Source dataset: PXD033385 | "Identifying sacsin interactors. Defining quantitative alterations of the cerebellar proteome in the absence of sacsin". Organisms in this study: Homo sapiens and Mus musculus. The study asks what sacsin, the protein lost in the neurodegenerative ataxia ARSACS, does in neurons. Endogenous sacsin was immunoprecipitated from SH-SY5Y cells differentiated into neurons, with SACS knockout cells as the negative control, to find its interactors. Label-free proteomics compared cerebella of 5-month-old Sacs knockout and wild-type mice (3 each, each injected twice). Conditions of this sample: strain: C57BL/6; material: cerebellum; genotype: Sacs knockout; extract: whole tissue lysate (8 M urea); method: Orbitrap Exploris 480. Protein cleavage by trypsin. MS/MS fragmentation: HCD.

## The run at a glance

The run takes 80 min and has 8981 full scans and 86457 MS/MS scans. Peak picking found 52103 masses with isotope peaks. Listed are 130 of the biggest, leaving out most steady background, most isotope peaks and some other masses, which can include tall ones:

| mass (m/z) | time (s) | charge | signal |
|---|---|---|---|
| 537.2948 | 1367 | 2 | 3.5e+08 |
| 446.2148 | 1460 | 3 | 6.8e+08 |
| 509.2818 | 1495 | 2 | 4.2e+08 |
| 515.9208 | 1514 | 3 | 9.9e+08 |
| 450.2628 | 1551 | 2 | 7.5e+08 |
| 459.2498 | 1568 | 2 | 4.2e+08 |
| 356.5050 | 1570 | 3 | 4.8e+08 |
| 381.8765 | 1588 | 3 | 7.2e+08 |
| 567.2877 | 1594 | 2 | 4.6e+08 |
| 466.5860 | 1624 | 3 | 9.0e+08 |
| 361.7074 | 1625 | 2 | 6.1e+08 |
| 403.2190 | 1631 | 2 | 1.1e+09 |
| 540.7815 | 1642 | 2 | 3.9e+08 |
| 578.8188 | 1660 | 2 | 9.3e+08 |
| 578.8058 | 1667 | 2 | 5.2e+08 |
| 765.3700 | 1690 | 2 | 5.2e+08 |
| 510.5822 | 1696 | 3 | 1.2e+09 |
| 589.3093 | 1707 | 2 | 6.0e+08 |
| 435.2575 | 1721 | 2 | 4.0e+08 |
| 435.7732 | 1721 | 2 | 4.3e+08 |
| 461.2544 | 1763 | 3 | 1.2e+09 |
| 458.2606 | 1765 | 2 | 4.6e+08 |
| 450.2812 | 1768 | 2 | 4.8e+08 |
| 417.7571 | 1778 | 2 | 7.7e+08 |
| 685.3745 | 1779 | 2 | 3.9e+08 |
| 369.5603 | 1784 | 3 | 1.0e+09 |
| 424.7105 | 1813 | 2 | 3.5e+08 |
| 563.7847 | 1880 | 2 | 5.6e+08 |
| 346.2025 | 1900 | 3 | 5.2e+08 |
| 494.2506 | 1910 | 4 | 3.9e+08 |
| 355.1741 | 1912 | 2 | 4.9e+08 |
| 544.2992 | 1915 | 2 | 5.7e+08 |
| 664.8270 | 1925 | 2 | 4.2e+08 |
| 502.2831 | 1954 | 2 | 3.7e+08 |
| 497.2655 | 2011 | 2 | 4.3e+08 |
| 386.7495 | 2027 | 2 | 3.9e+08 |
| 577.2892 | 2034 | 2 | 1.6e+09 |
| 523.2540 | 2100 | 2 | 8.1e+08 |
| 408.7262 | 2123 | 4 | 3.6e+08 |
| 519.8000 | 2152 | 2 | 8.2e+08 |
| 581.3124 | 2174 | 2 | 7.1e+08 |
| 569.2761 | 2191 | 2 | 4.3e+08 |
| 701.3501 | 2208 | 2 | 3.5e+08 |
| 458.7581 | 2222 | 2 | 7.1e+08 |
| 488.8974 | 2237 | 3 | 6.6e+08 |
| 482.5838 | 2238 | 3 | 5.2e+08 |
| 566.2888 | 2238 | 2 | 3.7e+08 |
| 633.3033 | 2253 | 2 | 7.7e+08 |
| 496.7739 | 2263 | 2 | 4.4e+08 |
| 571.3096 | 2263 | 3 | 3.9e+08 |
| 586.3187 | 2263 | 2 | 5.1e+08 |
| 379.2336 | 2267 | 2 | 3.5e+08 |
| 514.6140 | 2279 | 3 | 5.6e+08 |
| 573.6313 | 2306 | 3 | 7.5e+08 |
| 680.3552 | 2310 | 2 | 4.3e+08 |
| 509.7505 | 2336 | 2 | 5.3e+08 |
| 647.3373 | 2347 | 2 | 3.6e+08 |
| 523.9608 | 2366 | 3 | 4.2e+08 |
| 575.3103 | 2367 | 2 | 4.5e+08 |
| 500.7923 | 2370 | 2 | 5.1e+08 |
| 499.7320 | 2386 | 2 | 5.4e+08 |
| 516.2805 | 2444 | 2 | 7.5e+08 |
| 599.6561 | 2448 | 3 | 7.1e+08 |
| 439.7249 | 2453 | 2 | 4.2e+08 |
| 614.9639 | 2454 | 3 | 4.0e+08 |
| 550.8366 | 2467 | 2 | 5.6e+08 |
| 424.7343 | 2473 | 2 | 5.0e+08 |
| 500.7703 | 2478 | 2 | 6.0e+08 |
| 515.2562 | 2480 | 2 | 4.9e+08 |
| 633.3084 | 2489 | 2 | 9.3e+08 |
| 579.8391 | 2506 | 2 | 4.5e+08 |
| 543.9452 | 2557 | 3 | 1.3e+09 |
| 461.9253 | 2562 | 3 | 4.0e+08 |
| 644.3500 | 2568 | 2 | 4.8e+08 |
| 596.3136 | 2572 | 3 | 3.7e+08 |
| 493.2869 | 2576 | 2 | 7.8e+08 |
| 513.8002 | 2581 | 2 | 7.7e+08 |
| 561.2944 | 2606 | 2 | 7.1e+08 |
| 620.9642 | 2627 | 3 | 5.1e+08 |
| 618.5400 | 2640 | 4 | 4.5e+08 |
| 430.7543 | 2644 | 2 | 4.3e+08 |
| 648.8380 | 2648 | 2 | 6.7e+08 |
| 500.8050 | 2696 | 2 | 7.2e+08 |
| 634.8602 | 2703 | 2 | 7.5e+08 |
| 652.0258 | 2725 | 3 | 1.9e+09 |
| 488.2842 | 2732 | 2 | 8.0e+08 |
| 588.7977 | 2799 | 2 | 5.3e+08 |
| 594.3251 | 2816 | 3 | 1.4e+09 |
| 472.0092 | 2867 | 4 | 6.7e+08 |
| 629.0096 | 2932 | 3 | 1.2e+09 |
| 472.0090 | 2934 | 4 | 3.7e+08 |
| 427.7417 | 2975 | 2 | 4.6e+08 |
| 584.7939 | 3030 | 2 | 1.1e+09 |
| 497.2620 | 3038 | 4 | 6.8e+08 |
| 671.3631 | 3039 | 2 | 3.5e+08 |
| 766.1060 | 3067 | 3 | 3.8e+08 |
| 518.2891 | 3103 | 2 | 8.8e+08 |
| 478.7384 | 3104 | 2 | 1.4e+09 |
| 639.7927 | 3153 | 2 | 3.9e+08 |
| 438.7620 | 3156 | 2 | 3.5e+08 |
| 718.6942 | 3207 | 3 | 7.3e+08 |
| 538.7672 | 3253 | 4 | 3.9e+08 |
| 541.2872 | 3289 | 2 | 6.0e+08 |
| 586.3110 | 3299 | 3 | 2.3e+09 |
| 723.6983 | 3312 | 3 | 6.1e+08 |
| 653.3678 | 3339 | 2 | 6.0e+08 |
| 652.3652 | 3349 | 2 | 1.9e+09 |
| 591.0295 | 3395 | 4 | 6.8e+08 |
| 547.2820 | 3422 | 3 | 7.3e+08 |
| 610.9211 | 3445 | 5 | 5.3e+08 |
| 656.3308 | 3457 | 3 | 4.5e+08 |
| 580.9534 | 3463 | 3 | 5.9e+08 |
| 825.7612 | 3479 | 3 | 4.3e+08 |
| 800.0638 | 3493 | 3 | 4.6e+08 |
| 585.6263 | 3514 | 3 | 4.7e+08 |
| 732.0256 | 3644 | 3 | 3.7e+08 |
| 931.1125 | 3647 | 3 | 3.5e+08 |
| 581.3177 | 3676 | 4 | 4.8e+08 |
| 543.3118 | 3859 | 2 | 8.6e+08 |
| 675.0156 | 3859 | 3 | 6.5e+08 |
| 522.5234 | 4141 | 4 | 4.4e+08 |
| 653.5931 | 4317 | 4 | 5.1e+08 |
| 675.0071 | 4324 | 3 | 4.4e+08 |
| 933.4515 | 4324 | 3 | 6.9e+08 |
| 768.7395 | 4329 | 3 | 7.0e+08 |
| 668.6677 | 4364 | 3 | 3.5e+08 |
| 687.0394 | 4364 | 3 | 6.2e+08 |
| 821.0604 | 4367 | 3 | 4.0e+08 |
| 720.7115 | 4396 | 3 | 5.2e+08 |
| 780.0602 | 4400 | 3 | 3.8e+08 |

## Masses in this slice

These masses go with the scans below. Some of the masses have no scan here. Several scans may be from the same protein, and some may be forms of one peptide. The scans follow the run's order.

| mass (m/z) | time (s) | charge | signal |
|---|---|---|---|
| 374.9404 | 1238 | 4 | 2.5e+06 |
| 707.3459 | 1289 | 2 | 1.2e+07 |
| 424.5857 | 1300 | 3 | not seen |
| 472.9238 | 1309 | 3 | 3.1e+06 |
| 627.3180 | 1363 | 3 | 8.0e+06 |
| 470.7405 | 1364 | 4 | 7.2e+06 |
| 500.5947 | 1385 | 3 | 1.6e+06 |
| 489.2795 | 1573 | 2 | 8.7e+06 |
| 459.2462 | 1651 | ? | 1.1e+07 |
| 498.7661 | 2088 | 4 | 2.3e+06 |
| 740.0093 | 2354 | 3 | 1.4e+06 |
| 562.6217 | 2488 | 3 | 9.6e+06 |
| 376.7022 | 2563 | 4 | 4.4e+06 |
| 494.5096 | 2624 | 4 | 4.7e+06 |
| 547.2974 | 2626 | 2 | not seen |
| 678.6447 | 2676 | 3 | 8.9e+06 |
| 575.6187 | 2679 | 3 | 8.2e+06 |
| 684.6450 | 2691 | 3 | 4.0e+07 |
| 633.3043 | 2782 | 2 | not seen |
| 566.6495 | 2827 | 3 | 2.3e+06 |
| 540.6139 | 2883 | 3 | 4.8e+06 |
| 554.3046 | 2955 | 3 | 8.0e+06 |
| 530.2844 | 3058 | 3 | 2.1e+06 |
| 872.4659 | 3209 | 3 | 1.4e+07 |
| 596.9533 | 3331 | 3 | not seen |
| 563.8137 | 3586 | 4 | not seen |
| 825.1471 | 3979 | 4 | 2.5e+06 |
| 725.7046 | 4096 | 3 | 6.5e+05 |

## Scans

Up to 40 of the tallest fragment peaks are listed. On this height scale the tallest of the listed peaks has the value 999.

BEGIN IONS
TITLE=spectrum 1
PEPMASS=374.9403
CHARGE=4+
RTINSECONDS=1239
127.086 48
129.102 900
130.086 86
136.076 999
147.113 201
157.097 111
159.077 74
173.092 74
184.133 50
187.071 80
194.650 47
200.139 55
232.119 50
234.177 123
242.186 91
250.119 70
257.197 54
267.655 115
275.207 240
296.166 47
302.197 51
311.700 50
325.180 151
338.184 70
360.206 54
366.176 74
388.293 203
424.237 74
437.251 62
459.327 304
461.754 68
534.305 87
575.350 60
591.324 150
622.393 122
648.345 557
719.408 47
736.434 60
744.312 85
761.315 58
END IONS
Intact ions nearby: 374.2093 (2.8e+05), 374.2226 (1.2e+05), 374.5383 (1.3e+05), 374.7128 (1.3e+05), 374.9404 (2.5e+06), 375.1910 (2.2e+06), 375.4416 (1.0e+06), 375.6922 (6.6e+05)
Fragment annotation: y1 = 147.113, y2 = 275.207, y3 = 388.293, y3++ = 194.650, y4 = 459.327, y5 = 622.393, y5++ = 311.700, y6 = 736.434, y8++ = 461.754, b7 = 761.315, y1-H2O = 129.102, y1-NH3 = 130.086, y2-H2O = 257.197, y6-NH3 = 719.408, y6-NH3++ = 360.206, y7-H2O++ = 424.237, int GE-CO = 159.077, int GE = 187.071, int KA = 200.139, int IK = 242.186, imm. Y = 136.076
Matches:
1) MKAEDGENYAIKK: confident
Likely co-fragmented peptide: VGGPVYR/2 at m/z 374.21, with b2 = 157.097, y2 = 338.184, y3 = 437.251, y4 = 534.305, y5 = 591.324, y6 = 648.345

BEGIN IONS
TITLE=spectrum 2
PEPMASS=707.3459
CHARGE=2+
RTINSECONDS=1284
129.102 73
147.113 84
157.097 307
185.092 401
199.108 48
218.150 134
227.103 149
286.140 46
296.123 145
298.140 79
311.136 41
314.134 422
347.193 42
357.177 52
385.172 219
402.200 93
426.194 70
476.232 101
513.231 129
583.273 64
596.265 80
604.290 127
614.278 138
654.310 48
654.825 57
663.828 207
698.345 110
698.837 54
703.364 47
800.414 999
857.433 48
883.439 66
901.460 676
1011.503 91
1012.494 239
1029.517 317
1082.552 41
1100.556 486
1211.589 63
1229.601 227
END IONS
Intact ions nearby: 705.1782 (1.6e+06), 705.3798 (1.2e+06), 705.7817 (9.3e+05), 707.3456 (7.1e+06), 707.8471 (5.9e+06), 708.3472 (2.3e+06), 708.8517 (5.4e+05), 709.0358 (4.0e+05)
Fragment annotation: y1 = 147.113, y2 = 218.150, y3 = 347.193, y4 = 476.232, y5 = 604.290, y6 = 703.364, y7 = 800.414, y8 = 901.460, y9 = 1029.517, y10 = 1100.556, y11 = 1229.601, y12++ = 663.828, b2 = 185.092, b3 = 314.134, b4 = 385.172, b5 = 513.231, b6 = 614.278, y1-H2O = 129.102, y9-H2O = 1011.503, y9-NH3 = 1012.494, y10-H2O = 1082.552, y11-H2O = 1211.589, y12-H2O++ = 654.825, b3-H2O = 296.123, b6-H2O = 596.265, a2 = 157.097, a3 = 286.140, a4 = 357.177, parent-H2O++ = 698.345, parent-NH3++ = 698.837, int TP = 199.108, int PE = 227.103, int PEA = 298.140, int PVQEE = 583.273, int PVQEEA = 654.310
Matches:
1) SPEAQTPVQEEAK: confident

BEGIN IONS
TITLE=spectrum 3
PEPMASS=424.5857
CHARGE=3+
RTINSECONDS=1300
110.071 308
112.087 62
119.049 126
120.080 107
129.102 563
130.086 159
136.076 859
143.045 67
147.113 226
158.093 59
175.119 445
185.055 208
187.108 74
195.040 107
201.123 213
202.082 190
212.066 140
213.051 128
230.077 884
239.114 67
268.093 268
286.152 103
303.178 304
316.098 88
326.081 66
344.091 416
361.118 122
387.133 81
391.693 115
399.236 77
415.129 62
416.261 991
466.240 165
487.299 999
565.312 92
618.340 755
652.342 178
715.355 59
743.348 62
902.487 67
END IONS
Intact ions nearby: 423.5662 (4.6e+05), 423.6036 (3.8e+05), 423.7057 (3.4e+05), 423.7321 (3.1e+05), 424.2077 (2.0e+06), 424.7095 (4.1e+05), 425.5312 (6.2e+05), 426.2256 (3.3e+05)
Fragment annotation: none
Matches: none found

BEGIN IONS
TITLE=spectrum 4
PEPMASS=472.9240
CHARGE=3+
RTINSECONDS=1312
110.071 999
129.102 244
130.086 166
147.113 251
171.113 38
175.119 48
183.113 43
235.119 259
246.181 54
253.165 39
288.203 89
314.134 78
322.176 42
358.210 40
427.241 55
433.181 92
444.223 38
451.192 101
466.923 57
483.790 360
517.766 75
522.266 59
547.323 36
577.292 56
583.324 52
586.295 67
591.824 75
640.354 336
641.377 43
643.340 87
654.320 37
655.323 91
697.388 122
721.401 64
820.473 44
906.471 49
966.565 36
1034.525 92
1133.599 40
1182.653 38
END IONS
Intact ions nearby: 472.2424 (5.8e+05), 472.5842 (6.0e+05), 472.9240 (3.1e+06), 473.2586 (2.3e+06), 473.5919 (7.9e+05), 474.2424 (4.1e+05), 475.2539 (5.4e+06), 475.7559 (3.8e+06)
Fragment annotation: y1 = 147.113, y2 = 246.181, y6 = 697.388, y8 = 966.565, y8++ = 483.790, y10 = 1182.653, y10++ = 591.824, y11++ = 640.354, y11+++ = 427.241, b2 = 235.119, b4 = 451.192, b9++ = 522.266, b10++ = 586.295, y1-H2O = 129.102, y1-NH3 = 130.086, b4-H2O = 433.181, b10-H2O++ = 577.292, parent-H2O+++ = 466.923, int PTD = 314.134, imm. H = 110.071
Matches:
1) HPTDIRPPEQVK: confident

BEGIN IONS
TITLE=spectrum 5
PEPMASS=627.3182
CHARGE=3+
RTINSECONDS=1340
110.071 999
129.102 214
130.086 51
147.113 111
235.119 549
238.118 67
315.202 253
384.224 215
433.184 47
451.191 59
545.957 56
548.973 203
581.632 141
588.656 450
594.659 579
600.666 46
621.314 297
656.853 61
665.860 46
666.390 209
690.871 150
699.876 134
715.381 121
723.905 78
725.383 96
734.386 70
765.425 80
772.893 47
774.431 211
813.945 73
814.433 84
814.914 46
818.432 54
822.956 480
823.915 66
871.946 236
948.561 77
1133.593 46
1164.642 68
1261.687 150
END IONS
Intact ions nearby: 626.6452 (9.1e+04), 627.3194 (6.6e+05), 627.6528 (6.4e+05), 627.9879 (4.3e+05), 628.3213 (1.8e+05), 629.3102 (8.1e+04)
Compared with scan 4, this peptide measures about 463.18 Da heavier. Recurring here: scan 4's b2, b4 and y1. Shifted by that mass, divided by the ion's charge: that scan's y8++ to 715.381 (y12++ here), y11++ to 871.946 (y15++ here), y11+++ to 581.632 (y15+++ here).
Fragment annotation: y1 = 147.113, y3 = 315.202, y12++ = 715.381, y13++ = 772.893, y15++ = 871.946, y15+++ = 581.632, b2 = 235.119, b4 = 451.191, b12++ = 699.876, y1-H2O = 129.102, y1-NH3 = 130.086, y4-H3PO4 = 384.224, y12-H3PO4++ = 666.390, y13-H3PO4++ = 723.905, y14-H3PO4++ = 774.431, y15-H3PO4++ = 822.956, b4-H2O = 433.184, b12-H2O++ = 690.871, b13-H3PO4++ = 734.386, b15-H3PO4++ = 818.432, parent-H3PO4+++ = 594.659, parent-H2O+++ = 621.314, imm. H = 110.071
Matches:
1) HPTDIRPPEQVKS[+79.9663]PAK: fairly confident

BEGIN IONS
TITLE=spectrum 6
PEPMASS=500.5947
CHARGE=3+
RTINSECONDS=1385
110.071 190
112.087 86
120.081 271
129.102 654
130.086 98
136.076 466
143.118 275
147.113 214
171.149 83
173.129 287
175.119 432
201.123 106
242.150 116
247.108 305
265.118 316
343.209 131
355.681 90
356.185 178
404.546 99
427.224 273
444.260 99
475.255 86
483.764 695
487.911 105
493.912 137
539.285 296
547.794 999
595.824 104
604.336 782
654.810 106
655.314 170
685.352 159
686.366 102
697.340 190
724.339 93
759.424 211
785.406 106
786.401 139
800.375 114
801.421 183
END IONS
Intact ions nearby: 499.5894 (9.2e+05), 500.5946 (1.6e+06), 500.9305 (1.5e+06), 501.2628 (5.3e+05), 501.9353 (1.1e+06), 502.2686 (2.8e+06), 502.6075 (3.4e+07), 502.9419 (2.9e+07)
Fragment annotation: y1 = 175.119, y6 = 697.340, y7++ = 427.224, y8++ = 483.764, y9++ = 547.794, y10++ = 604.336, y8-NH3++ = 475.255, y9-NH3++ = 539.285, y10-NH3++ = 595.824, a2 = 265.118, int LQ = 242.150, imm. H = 110.071, imm. R-NH3 = 112.087, imm. Y = 136.076
Matches:
1) EYLQIRPSHNSR: confident

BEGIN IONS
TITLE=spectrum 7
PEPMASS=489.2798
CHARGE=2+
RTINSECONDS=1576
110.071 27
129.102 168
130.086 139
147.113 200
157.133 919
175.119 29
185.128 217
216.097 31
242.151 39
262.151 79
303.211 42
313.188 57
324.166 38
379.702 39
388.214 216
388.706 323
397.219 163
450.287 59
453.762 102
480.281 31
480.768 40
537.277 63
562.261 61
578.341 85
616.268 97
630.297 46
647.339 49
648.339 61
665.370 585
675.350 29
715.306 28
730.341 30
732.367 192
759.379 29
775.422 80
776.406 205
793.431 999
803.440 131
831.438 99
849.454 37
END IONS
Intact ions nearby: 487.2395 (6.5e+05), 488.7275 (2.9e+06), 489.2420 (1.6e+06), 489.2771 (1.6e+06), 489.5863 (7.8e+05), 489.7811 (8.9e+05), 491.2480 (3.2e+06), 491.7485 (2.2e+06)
Fragment annotation: y1 = 147.113, y2 = 303.211, y3 = 450.287, y4 = 578.341, y5 = 665.370, y6 = 793.431, y6++ = 397.219, y7++ = 453.762, b2 = 185.128, b3 = 313.188, b6 = 675.350, b7 = 831.438, y1-H2O = 129.102, y1-NH3 = 130.086, y5-NH3 = 648.339, y6-H2O = 775.422, y6-NH3 = 776.406, y6-H2O++ = 388.214, y6-NH3++ = 388.706, a2 = 157.133, parent-H2O++ = 480.281, parent-NH3++ = 480.768, int QS = 216.097, int IQ = 242.151
Matches:
1) AIQSQFRK: confident

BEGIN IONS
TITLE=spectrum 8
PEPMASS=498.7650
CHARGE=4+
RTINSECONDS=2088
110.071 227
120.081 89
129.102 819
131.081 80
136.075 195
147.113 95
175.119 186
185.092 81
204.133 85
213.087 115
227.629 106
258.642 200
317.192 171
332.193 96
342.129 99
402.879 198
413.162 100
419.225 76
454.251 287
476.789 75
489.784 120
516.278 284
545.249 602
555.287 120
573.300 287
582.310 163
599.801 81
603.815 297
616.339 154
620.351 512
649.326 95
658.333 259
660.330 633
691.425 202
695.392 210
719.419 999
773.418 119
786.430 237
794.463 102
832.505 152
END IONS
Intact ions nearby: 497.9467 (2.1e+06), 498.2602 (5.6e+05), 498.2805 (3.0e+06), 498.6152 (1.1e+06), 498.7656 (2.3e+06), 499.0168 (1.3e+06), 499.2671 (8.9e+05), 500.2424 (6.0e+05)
Fragment annotation: y1 = 175.119, y3 = 317.192, y4 = 454.251, y4++ = 227.629, y5 = 582.310, y6 = 695.392, y7 = 794.463, y10++ = 555.287, y11++ = 603.815, y11+++ = 402.879, b4 = 545.249, b5 = 658.333, b6 = 786.430, b10++ = 599.801, b11++ = 649.326, int PDE = 342.129, imm. H = 110.071
Matches:
1) C[+57.0215]RLDIKPDEAVLQHAAR: confident

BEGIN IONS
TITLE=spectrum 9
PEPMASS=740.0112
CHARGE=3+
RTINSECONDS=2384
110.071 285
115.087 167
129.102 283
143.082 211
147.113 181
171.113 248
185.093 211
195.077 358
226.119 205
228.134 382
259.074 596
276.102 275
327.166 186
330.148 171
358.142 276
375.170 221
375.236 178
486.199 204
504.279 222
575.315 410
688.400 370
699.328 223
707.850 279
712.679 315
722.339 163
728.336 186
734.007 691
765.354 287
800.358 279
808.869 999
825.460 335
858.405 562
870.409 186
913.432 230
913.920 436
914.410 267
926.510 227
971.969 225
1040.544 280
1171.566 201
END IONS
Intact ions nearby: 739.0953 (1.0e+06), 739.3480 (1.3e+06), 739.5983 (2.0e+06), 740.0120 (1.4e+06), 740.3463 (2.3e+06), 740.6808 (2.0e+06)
Fragment annotation: y3 = 375.236, y4 = 504.279, y5 = 575.315, y6 = 688.400, y7 = 825.460, y8 = 926.510, y9 = 1040.544, y12++ = 707.850, y13++ = 765.354, y14++ = 808.869, y15++ = 858.405, y17++ = 971.969, b2 = 276.102, b3 = 375.170, y12-NH3++ = 699.328, y14-NH3++ = 800.358, y16-H2O++ = 913.432, y16-NH3++ = 913.920, b2-NH3 = 259.074, b3-NH3 = 358.142, b4-NH3 = 486.199, b8-H2O = 914.410, parent-H2O+++ = 734.007, int VQ = 228.134, imm. H = 110.071
Matches:
1) QM[+15.9949]VQVSDQDMNTHLAEISR: confident

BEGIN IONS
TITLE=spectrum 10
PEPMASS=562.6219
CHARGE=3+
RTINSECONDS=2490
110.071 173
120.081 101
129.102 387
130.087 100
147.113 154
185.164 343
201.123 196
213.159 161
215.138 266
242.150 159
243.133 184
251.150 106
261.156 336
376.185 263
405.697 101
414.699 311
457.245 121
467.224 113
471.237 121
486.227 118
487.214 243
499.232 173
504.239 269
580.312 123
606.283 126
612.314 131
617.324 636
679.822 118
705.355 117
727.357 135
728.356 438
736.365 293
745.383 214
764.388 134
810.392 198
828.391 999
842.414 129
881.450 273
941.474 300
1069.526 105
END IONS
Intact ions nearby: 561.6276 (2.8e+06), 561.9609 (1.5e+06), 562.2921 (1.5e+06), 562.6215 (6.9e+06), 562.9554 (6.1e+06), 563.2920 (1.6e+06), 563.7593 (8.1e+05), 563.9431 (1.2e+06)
Fragment annotation: y1 = 147.113, y2 = 261.156, y3 = 376.185, y4 = 504.239, y5 = 617.324, y6 = 745.383, b4 = 499.232, b5 = 612.314, b7 = 828.391, b7++ = 414.699, b8 = 941.474, b8++ = 471.237, b9 = 1069.526, y1-H2O = 129.102, y1-NH3 = 130.087, y4-H2O = 486.227, y4-NH3 = 487.214, y6-NH3 = 728.356, b7-CH4SO = 764.388, b7-H2O++ = 405.697, int LT = 215.138, int IQ = 242.150, int LH = 251.150, int HLTD = 467.224, imm. H = 110.071
Matches:
1) TM[+15.9949]LHLTDIQLQDNK: fairly confident

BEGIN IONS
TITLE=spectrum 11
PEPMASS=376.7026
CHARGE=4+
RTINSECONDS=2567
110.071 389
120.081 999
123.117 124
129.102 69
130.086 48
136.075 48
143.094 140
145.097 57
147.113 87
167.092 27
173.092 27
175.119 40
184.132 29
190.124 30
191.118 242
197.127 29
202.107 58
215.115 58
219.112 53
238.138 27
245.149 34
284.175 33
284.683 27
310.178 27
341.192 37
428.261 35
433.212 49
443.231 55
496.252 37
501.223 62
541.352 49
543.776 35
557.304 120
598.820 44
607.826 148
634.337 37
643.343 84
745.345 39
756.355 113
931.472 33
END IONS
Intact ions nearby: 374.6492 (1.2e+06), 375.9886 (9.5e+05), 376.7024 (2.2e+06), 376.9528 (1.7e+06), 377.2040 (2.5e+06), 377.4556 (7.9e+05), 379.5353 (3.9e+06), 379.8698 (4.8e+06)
Fragment annotation: y1 = 147.113, y2 = 284.175, y3 = 341.192, y4 = 501.223, y6 = 745.345, y9++ = 557.304, y10++ = 607.826, y11++ = 643.343, b2 = 219.112, y1-H2O = 129.102, y1-NH3 = 130.086, y10-H2O++ = 598.820, y11-H2O++ = 634.337, a2 = 191.118, int AT-CO = 145.097, int AT = 173.092, int ATVR = 428.261, imm. H = 110.071, imm. F = 120.081
Matches:
1) AFATVRLPFC[+57.0215]GHK: confident

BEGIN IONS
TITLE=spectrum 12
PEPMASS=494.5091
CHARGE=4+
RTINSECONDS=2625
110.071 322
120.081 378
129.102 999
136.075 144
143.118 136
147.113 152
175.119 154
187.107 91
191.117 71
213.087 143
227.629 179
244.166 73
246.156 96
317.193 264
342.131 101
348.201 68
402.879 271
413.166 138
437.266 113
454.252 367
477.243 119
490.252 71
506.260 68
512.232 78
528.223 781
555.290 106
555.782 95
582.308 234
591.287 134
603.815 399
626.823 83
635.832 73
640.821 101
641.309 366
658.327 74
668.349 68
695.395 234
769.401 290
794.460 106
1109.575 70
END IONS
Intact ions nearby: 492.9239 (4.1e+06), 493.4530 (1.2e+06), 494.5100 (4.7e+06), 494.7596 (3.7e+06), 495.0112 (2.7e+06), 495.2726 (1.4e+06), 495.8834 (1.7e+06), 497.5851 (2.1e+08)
Relative to scan 8, the neutral mass is about 17.02 Da lighter. Recurring here: that scan's y4, y4++, y5, y6, y7, y10++, y11++ and y11+++. Shifted by that mass, divided by the ion's charge: scan 8's b4 to 528.223, b5 to 641.309, b6 to 769.401, b10++ to 591.287, b11++ to 640.821.
Fragment annotation: y1 = 175.119, y2 = 246.156, y3 = 317.193, y4 = 454.252, y4++ = 227.629, y5 = 582.308, y6 = 695.395, y6++ = 348.201, y7 = 794.460, y10 = 1109.575, y10++ = 555.290, y11++ = 603.815, y11+++ = 402.879, b4 = 528.223, b5 = 641.309, b6 = 769.401, b10++ = 591.287, b11++ = 640.821, parent-NH3++++ = 490.252, int PD = 213.087, int PDE = 342.131, int PDEA = 413.166, int PDEAV = 512.232, imm. H = 110.071
Matches:
1) C[+39.9949]RLDIKPDEAVLQHAAR: leaning

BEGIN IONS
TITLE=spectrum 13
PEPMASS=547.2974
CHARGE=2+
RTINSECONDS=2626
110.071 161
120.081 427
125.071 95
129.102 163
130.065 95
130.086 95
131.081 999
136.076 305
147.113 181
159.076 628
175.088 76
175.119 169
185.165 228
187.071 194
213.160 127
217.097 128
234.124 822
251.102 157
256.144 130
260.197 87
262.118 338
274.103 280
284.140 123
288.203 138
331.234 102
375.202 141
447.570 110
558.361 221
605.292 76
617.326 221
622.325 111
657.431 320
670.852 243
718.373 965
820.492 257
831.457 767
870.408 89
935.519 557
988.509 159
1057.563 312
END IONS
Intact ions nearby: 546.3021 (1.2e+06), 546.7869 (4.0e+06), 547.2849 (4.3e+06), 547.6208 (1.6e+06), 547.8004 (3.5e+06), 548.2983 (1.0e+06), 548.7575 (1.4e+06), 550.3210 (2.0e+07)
Fragment annotation: y1 = 147.113, y2 = 260.197, y3 = 331.234, y5 = 558.361, y6 = 657.431, y7 = 820.492, y8 = 935.519, b2 = 159.076, b3 = 274.103, y1-H2O = 129.102, y1-NH3 = 130.086, a2 = 131.081, imm. Y = 136.076
Matches:
1) SADYVNLALK: confident
Likely co-fragmented peptide: NFITAEELR/2 at m/z 546.79, with y1 = 175.119, b2 = 262.118, y2 = 288.203, b3 = 375.202, y5 = 617.326, y6 = 718.373, y7 = 831.457

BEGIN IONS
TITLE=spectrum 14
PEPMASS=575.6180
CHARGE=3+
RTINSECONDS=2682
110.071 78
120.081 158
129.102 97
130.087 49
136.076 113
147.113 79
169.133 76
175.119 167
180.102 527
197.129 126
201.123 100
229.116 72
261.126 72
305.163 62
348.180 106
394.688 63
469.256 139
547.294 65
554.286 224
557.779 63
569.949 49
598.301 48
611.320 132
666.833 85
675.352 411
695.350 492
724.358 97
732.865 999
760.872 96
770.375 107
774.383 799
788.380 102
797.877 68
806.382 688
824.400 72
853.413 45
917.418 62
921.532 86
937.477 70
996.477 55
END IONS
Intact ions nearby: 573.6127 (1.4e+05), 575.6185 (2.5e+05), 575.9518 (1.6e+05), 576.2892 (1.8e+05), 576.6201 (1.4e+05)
Fragment annotation: y1 = 175.119, y3 = 469.256, y4 = 598.301, y5 = 695.350, y5++ = 348.180, y6 = 824.400, y7 = 937.477, y8++ = 547.294, y9++ = 611.320, y10++ = 675.352, y11++ = 732.865, y12++ = 806.382, b2 = 261.126, b6 = 788.380, b6++ = 394.688, y2-NH3 = 305.163, y10-NH3++ = 666.833, y11-NH3++ = 724.358, y12-CH4SO++ = 774.383, y12-NH3++ = 797.877, b2-CH4SO = 197.129, parent-CH4SO+++ = 554.286, parent-NH3+++ = 569.949, imm. F = 120.081
Matches:
1) IM[+15.9949]DQQRLEPEFFR: confident

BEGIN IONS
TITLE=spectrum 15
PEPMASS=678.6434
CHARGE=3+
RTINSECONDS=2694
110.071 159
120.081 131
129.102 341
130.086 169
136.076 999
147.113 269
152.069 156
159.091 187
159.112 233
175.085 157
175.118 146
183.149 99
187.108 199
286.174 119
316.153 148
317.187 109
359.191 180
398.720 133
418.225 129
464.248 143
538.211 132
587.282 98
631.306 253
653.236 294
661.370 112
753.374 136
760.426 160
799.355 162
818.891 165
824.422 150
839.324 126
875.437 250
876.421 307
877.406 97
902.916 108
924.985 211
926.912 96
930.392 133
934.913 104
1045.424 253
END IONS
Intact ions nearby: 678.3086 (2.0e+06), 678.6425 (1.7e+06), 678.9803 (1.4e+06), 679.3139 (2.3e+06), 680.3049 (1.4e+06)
Fragment annotation: y1 = 175.118, y5 = 631.306, y5++ = 316.153, y7 = 799.355, y8 = 930.392, y9 = 1045.424, b7 = 876.421, imm. F = 120.081
Matches:
1) KVQEEFDIDMD[-18.0106]APETER: doubtful

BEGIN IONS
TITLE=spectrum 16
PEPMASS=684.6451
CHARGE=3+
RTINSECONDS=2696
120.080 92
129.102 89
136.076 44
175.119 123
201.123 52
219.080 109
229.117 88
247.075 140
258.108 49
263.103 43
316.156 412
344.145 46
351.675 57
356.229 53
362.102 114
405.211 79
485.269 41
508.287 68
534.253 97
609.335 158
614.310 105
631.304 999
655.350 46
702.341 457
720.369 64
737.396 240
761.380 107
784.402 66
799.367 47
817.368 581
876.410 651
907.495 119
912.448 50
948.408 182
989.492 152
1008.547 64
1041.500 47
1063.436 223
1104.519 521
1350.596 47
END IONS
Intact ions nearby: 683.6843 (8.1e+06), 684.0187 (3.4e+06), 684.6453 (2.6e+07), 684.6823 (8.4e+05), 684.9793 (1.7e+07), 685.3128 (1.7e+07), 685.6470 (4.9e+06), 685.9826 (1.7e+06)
Fragment annotation: y1 = 175.119, y3 = 405.211, y4 = 534.253, y5 = 631.304, y5++ = 316.156, y6 = 702.341, y6++ = 351.675, y7 = 817.368, y8 = 948.408, y9 = 1063.436, b3 = 356.229, b4 = 485.269, b5 = 614.310, b6 = 761.380, b7 = 876.410, b8 = 989.492, b9 = 1104.519, b11 = 1350.596, int DI-CO = 201.123, int DM-CO = 219.080, int DI = 229.117, int DM = 247.075, int QE = 258.108, int FD = 263.103, int DID = 344.145, int DMD = 362.102, imm. F = 120.080
Matches:
1) KVQEEFDIDMDAPETER: confident
Likely co-fragmented peptide: LYHQLEQETGIQTGYLR/3 at m/z 683.68, with y4 = 508.287, y5 = 609.335, y6 = 737.396, b6 = 784.402, y8 = 907.495, y9 = 1008.547, b8 = 1041.500

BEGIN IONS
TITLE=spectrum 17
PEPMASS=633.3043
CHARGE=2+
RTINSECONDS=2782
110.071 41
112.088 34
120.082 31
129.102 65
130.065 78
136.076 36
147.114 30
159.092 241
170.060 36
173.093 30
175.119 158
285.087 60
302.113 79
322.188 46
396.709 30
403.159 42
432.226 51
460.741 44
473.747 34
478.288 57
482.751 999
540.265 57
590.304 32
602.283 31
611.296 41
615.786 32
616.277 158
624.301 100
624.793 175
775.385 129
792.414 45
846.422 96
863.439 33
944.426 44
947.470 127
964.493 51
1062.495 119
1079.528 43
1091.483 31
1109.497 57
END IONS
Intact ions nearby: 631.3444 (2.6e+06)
Fragment annotation: y1 = 175.119, y2 = 322.188, y3 = 478.288, y6 = 792.414, y6++ = 396.709, y7 = 863.439, y7++ = 432.226, y8 = 964.493, y8++ = 482.751, y9 = 1079.528, y9++ = 540.265, b2 = 302.113, b3 = 403.159, b8 = 944.426, b9 = 1091.483, y4-NH3 = 590.304, y6-NH3 = 775.385, y7-NH3 = 846.422, y8-NH3 = 947.470, y8-H2O++ = 473.747, y9-NH3 = 1062.495, parent-H2O++ = 624.301, parent-NH3++ = 624.793, int TA = 173.093, imm. R-NH3 = 112.088, imm. F = 120.082, imm. W = 159.092
Matches:
1) WDTAGQERFR: confident

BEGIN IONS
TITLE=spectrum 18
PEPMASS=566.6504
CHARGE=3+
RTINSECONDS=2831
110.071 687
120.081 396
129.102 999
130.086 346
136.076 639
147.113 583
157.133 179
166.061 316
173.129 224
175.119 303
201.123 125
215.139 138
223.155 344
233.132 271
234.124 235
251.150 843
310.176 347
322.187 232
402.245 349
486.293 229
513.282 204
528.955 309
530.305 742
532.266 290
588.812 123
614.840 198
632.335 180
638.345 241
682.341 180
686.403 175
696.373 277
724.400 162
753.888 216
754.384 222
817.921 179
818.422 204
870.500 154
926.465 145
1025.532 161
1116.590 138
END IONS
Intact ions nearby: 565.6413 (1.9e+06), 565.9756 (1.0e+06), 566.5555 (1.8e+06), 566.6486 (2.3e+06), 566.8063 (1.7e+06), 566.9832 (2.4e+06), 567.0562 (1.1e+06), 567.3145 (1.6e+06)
Fragment annotation: y1 = 147.113, y2 = 310.176, y10++ = 632.335, y12++ = 724.400, y13+++ = 528.955, b2 = 251.150, b3 = 322.187, b8 = 926.465, b9++ = 532.266, b10++ = 588.812, b11++ = 638.345, y1-H2O = 129.102, y1-NH3 = 130.086, a2 = 223.155, imm. H = 110.071, imm. F = 120.081, imm. Y = 136.076
Matches:
1) LHALFSQEHLVIYK: confident

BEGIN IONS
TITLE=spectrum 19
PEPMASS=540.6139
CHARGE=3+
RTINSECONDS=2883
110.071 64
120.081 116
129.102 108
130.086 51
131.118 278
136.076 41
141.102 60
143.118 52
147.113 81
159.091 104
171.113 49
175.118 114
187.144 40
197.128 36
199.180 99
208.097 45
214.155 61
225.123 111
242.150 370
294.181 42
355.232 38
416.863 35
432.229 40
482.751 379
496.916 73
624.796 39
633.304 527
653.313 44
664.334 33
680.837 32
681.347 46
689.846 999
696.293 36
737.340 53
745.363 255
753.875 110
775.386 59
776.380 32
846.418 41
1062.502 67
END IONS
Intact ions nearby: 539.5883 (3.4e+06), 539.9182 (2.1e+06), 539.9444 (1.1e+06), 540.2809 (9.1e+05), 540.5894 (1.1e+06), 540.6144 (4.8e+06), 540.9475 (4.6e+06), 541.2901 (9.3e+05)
Fragment annotation: y1 = 175.118, y7++ = 432.229, y8++ = 482.751, y10++ = 633.304, y11++ = 689.846, y12++ = 753.875, b2 = 242.150, b3 = 355.232, y6-NH3 = 775.386, y7-NH3 = 846.418, y9-NH3 = 1062.502, y10-NH3++ = 624.796, y11-H2O++ = 680.837, y12-NH3++ = 745.363, b2-NH3 = 225.123, a2 = 214.155, imm. F = 120.081, imm. W = 159.091
Matches:
1) LQIWDTAGQERFR: tentative
2) LQLWDTAGQERFR: tentative
3) IQLWDTAGQERFR: doubtful
Leucine and isoleucine cannot be told apart here.

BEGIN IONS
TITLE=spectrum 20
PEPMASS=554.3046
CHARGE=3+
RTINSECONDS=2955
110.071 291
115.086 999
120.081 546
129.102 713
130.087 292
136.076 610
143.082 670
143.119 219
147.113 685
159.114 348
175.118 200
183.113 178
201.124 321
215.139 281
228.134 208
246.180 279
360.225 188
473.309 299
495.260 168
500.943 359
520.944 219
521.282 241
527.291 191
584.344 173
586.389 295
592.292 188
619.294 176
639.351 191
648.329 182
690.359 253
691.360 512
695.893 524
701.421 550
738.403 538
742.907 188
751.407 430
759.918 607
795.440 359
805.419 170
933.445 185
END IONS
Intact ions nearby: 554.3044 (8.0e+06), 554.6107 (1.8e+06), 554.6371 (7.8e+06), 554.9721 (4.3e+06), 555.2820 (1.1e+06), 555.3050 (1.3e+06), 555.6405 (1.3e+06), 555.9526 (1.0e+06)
Fragment annotation: y1 = 147.113, y2 = 246.180, y3 = 360.225, y4 = 473.309, y5 = 586.389, y6 = 701.421, y10++ = 639.351, y11++ = 695.893, y12++ = 759.918, y13++ = 795.440, b2 = 143.082, y1-H2O = 129.102, y1-NH3 = 130.087, y12-NH3++ = 751.407, a2 = 115.086, int LN = 228.134, int QLRE = 527.291, imm. Y = 136.076
Matches:
1) AAQLREYQDLLNVK: confident

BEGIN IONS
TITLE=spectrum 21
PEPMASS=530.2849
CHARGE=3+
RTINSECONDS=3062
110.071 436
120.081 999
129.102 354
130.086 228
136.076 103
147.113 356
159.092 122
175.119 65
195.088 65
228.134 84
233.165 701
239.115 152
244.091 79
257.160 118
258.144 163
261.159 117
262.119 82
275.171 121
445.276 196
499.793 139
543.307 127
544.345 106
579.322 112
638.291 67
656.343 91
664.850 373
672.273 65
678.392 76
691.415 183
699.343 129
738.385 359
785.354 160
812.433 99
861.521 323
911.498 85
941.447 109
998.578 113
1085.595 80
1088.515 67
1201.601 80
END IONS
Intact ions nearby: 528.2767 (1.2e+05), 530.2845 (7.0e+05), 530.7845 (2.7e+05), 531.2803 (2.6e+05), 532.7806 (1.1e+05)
Fragment annotation: y1 = 147.113, y2 = 275.171, y4 = 445.276, y5 = 544.345, y6 = 691.415, y8 = 861.521, y9 = 998.578, y9++ = 499.793, y10++ = 543.307, y12++ = 664.850, y13++ = 738.385, b2 = 261.159, b7 = 785.354, b11 = 1201.601, y1-H2O = 129.102, y1-NH3 = 130.086, y2-H2O = 257.160, y2-NH3 = 258.144, y12-NH3++ = 656.343, a2 = 233.165, int HG = 195.088, int NE = 244.091, int FN = 262.119, imm. H = 110.071, imm. F = 120.081
Matches:
1) LFNESHGIFVGLQK: confident

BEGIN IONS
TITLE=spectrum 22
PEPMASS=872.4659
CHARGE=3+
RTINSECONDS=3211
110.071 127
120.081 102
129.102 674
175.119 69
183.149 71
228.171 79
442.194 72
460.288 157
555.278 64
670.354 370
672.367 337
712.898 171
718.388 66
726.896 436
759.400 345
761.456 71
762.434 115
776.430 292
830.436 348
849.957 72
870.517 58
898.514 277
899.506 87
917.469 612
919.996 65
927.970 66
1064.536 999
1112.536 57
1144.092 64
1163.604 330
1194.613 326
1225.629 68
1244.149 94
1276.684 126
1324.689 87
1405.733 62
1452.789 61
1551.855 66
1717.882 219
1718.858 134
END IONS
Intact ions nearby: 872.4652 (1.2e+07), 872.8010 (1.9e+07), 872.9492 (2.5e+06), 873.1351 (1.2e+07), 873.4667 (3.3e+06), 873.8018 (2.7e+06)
Fragment annotation: y1 = 175.119, y4 = 460.288, y6 = 672.367, y7 = 759.400, y8 = 830.436, y9 = 917.469, y10 = 1064.536, y11 = 1163.604, y12 = 1276.684, y13 = 1405.733, y16 = 1717.882, y17++ = 927.970, y21++ = 1144.092, y22++ = 1194.613, y23++ = 1244.149, b2 = 228.171, b7 = 761.456, b8 = 898.514, b12++ = 670.354, b13 = 1452.789, b13++ = 726.896, b14 = 1551.855, b14++ = 776.430, b15++ = 849.957, b13-NH3++ = 718.388, b17-H2O++ = 919.996, a8 = 870.517, int PSQE = 442.194, int PSQEL = 555.278, imm. H = 110.071, imm. F = 120.081
Matches:
1) KVTSVVFHPSQELVFSASPDATIR: confident

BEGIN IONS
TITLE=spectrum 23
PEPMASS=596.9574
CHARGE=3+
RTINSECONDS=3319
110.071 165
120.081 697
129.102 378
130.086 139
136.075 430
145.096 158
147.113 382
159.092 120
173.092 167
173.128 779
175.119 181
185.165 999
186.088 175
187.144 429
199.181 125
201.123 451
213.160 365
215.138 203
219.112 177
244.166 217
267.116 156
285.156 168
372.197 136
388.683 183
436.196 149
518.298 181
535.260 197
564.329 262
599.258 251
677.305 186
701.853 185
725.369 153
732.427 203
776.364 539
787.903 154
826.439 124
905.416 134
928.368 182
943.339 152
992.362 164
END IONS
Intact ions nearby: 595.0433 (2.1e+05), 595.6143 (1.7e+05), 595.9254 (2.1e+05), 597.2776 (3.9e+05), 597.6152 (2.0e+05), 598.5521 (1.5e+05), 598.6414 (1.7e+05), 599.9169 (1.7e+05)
Fragment annotation: y1 = 147.113, y7 = 776.364, y7++ = 388.683, b2 = 215.138, y1-H2O = 129.102, y1-NH3 = 130.086, a2 = 187.144, a3 = 244.166, imm. W = 159.092
Matches:
1) TLGQWIAENPDC[+57.0215]LGSK: tentative

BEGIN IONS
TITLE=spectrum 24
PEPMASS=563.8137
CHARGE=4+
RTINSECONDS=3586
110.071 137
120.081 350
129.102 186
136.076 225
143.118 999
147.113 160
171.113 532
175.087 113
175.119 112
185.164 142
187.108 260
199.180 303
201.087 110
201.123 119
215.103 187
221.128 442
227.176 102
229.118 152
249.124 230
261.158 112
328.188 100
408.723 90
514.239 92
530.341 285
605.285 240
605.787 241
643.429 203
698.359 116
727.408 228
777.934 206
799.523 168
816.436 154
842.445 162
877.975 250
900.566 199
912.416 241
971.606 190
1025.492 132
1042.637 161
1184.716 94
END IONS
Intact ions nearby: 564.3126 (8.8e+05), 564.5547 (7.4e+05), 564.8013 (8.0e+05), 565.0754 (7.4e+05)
Fragment annotation: y1 = 147.113, y5 = 530.341, y6 = 643.429, y8 = 799.523, y9 = 900.566, y10 = 971.606, y11 = 1042.637, y13 = 1184.716, y16++ = 727.408, y17++ = 777.934, y18++ = 842.445, y19++ = 877.975, b2 = 171.113, y1-H2O = 129.102, a2 = 143.118, int DV-CO = 187.108, int AE = 201.087, int LD-CO = 201.123, int DV = 215.103, int LD = 229.118, int VLD = 328.188
Matches:
1) AVLDVAETGT[-18.0106]EAAAATGVIGGIRK: tentative
2) AVLDVAETGTE[-18.0106]AAAATGVIGGIRK: doubtful
The fragments leave the site open.

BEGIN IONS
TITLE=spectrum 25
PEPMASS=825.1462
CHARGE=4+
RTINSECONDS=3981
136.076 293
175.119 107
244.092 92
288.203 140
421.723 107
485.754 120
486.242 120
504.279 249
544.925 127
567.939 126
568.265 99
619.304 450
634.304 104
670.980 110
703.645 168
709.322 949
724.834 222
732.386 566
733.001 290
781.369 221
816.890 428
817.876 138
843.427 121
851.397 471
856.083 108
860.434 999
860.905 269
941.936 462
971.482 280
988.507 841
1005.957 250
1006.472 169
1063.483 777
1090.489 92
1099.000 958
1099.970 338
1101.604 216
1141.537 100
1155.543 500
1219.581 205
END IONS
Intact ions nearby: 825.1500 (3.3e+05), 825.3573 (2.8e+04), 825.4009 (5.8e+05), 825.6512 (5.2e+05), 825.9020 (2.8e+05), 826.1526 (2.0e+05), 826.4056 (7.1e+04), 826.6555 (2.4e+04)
Fragment annotation: y1 = 175.119, y2 = 288.203, y4 = 504.279, y5 = 619.304, y6 = 732.386, y7 = 860.434, y8 = 988.507, y9 = 1101.604, b12++ = 724.834, b13++ = 781.369, b14++ = 816.890, b14+++ = 544.925, b16++ = 941.936, b17++ = 1005.957, b17+++ = 670.980, b18++ = 1063.483, b18+++ = 709.322, b19++ = 1099.000, b19+++ = 733.001, b20++ = 1155.543, b21++ = 1219.581, y7-NH3 = 843.427, y7-H2O++ = 421.723, y8-NH3 = 971.482, y8-H2O++ = 485.754, y8-NH3++ = 486.242, b15-H2O++ = 851.397, b19-NH3++ = 1090.489, int QD = 244.092, imm. Y = 136.076
Matches:
1) [-17.0265]-QRSELEDRHQADIASYQDAIQQLDSELR: confident

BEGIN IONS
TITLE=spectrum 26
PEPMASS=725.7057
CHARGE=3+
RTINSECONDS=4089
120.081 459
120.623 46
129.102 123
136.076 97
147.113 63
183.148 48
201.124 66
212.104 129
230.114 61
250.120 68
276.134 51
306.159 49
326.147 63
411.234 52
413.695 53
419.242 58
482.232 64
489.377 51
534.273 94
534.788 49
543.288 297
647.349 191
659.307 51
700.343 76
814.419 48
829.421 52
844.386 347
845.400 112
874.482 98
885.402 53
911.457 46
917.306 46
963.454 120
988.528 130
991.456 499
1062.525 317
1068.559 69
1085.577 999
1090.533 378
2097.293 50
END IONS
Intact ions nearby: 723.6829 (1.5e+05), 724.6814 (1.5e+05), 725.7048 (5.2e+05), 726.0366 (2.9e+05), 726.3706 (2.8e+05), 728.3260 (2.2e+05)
Fragment annotation: y2 = 306.159, y3 = 419.242, y4 = 534.273, y5 = 647.349, y7 = 874.482, y8 = 988.528, y9 = 1085.577, y9++ = 543.288, b7 = 700.343, b9 = 844.386, b10 = 991.456, b11 = 1090.533, y9-NH3 = 1068.559, y9-NH3++ = 534.788, b2-NH3++ = 120.081, b9-H2O++ = 413.695, a11 = 1062.525, int PN = 212.104, int PNN = 326.147
Matches:
1) VRNASGDSGFVPNNILDIMR: confident

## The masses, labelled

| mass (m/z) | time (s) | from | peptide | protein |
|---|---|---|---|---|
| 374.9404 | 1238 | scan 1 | MKAEDGENYAIKK | Tbca |
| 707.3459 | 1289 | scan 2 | SPEAQTPVQEEAK | Nefh |
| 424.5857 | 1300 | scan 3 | unknown | - |
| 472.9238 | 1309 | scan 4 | HPTDIRPPEQVK | Nefh |
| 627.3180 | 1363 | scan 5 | HPTDIRPPEQVKS[+79.9663]PAK | Nefh |
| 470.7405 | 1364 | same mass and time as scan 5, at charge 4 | HPTDIRPPEQVKS[+79.9663]PAK | Nefh |
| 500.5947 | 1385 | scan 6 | EYLQIRPSHNSR | Cep76 |
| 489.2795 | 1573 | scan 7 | AIQSQFRK | Pcp4 |
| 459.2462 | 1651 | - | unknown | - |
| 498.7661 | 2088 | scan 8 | C[+57.0215]RLDIKPDEAVLQHAAR | Ajm1 |
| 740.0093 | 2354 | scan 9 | QM[+15.9949]VQVSDQDMNTHLAEISR | Plxnb2 |
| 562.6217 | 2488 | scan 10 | TM[+15.9949]LHLTDIQLQDNK | Sacm1l |
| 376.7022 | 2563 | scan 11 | AFATVRLPFC[+57.0215]GHK | Wipi2 |
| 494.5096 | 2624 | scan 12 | C[+39.9949]RLDIKPDEAVLQHAAR (uncertain) | Ajm1, if the peptide is right |
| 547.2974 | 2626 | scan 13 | SADYVNLALK | Nrxn1 (or a close relative) |
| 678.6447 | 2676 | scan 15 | KVQEEFDIDMD[-18.0106]APETER (only a guess) | Pcp4, if the peptide is right |
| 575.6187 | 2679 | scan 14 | IM[+15.9949]DQQRLEPEFFR | Dock4 |
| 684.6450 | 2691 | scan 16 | KVQEEFDIDMDAPETER | Pcp4 |
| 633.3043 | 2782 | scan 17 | WDTAGQERFR | Rab1b (or a close relative) |
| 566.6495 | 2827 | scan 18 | LHALFSQEHLVIYK | Nudt9 |
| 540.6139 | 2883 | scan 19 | LQIWDTAGQERFR (I or L uncertain) | Rab1b (or a close relative) |
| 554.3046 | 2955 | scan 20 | AAQLREYQDLLNVK | Nefh |
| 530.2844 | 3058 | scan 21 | LFNESHGIFVGLQK | Nup85 |
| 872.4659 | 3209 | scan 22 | KVTSVVFHPSQELVFSASPDATIR | Prpf19 |
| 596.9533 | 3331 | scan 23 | TLGQWIAENPDC[+57.0215]LGSK (uncertain) | Mpi, if the peptide is right |
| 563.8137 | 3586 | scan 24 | AVLDVAETGT[-18.0106]EAAAATGVIGGIRK (site uncertain) | Serpina3k |
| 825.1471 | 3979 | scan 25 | [-17.0265]-QRSELEDRHQADIASYQDAIQQLDSELR | Nefh |
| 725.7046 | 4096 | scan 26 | VRNASGDSGFVPNNILDIMR | Eps8 |

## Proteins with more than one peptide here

- Scans 2, 4, 5, 20 and 25: 5 peptides of Neurofilament heavy polypeptide (Nefh, P19246). These scans cover residues 343-370, 377-390 and 834-862 of its 1090 residues.
- Scans 7 and 16: 2 peptides of Calmodulin regulator protein PCP4 (Pcp4, P63054). These scans cover residues 25-41 and 45-52 of its 62 residues. Scan 15 may belong here too.
- Scans 17 and 19: 2 peptides of Ras-related protein Rab-1B (Rab1b, Q9D1G1). These scans cover residues 59-71 of its 201 residues. Each could also come from a close relative.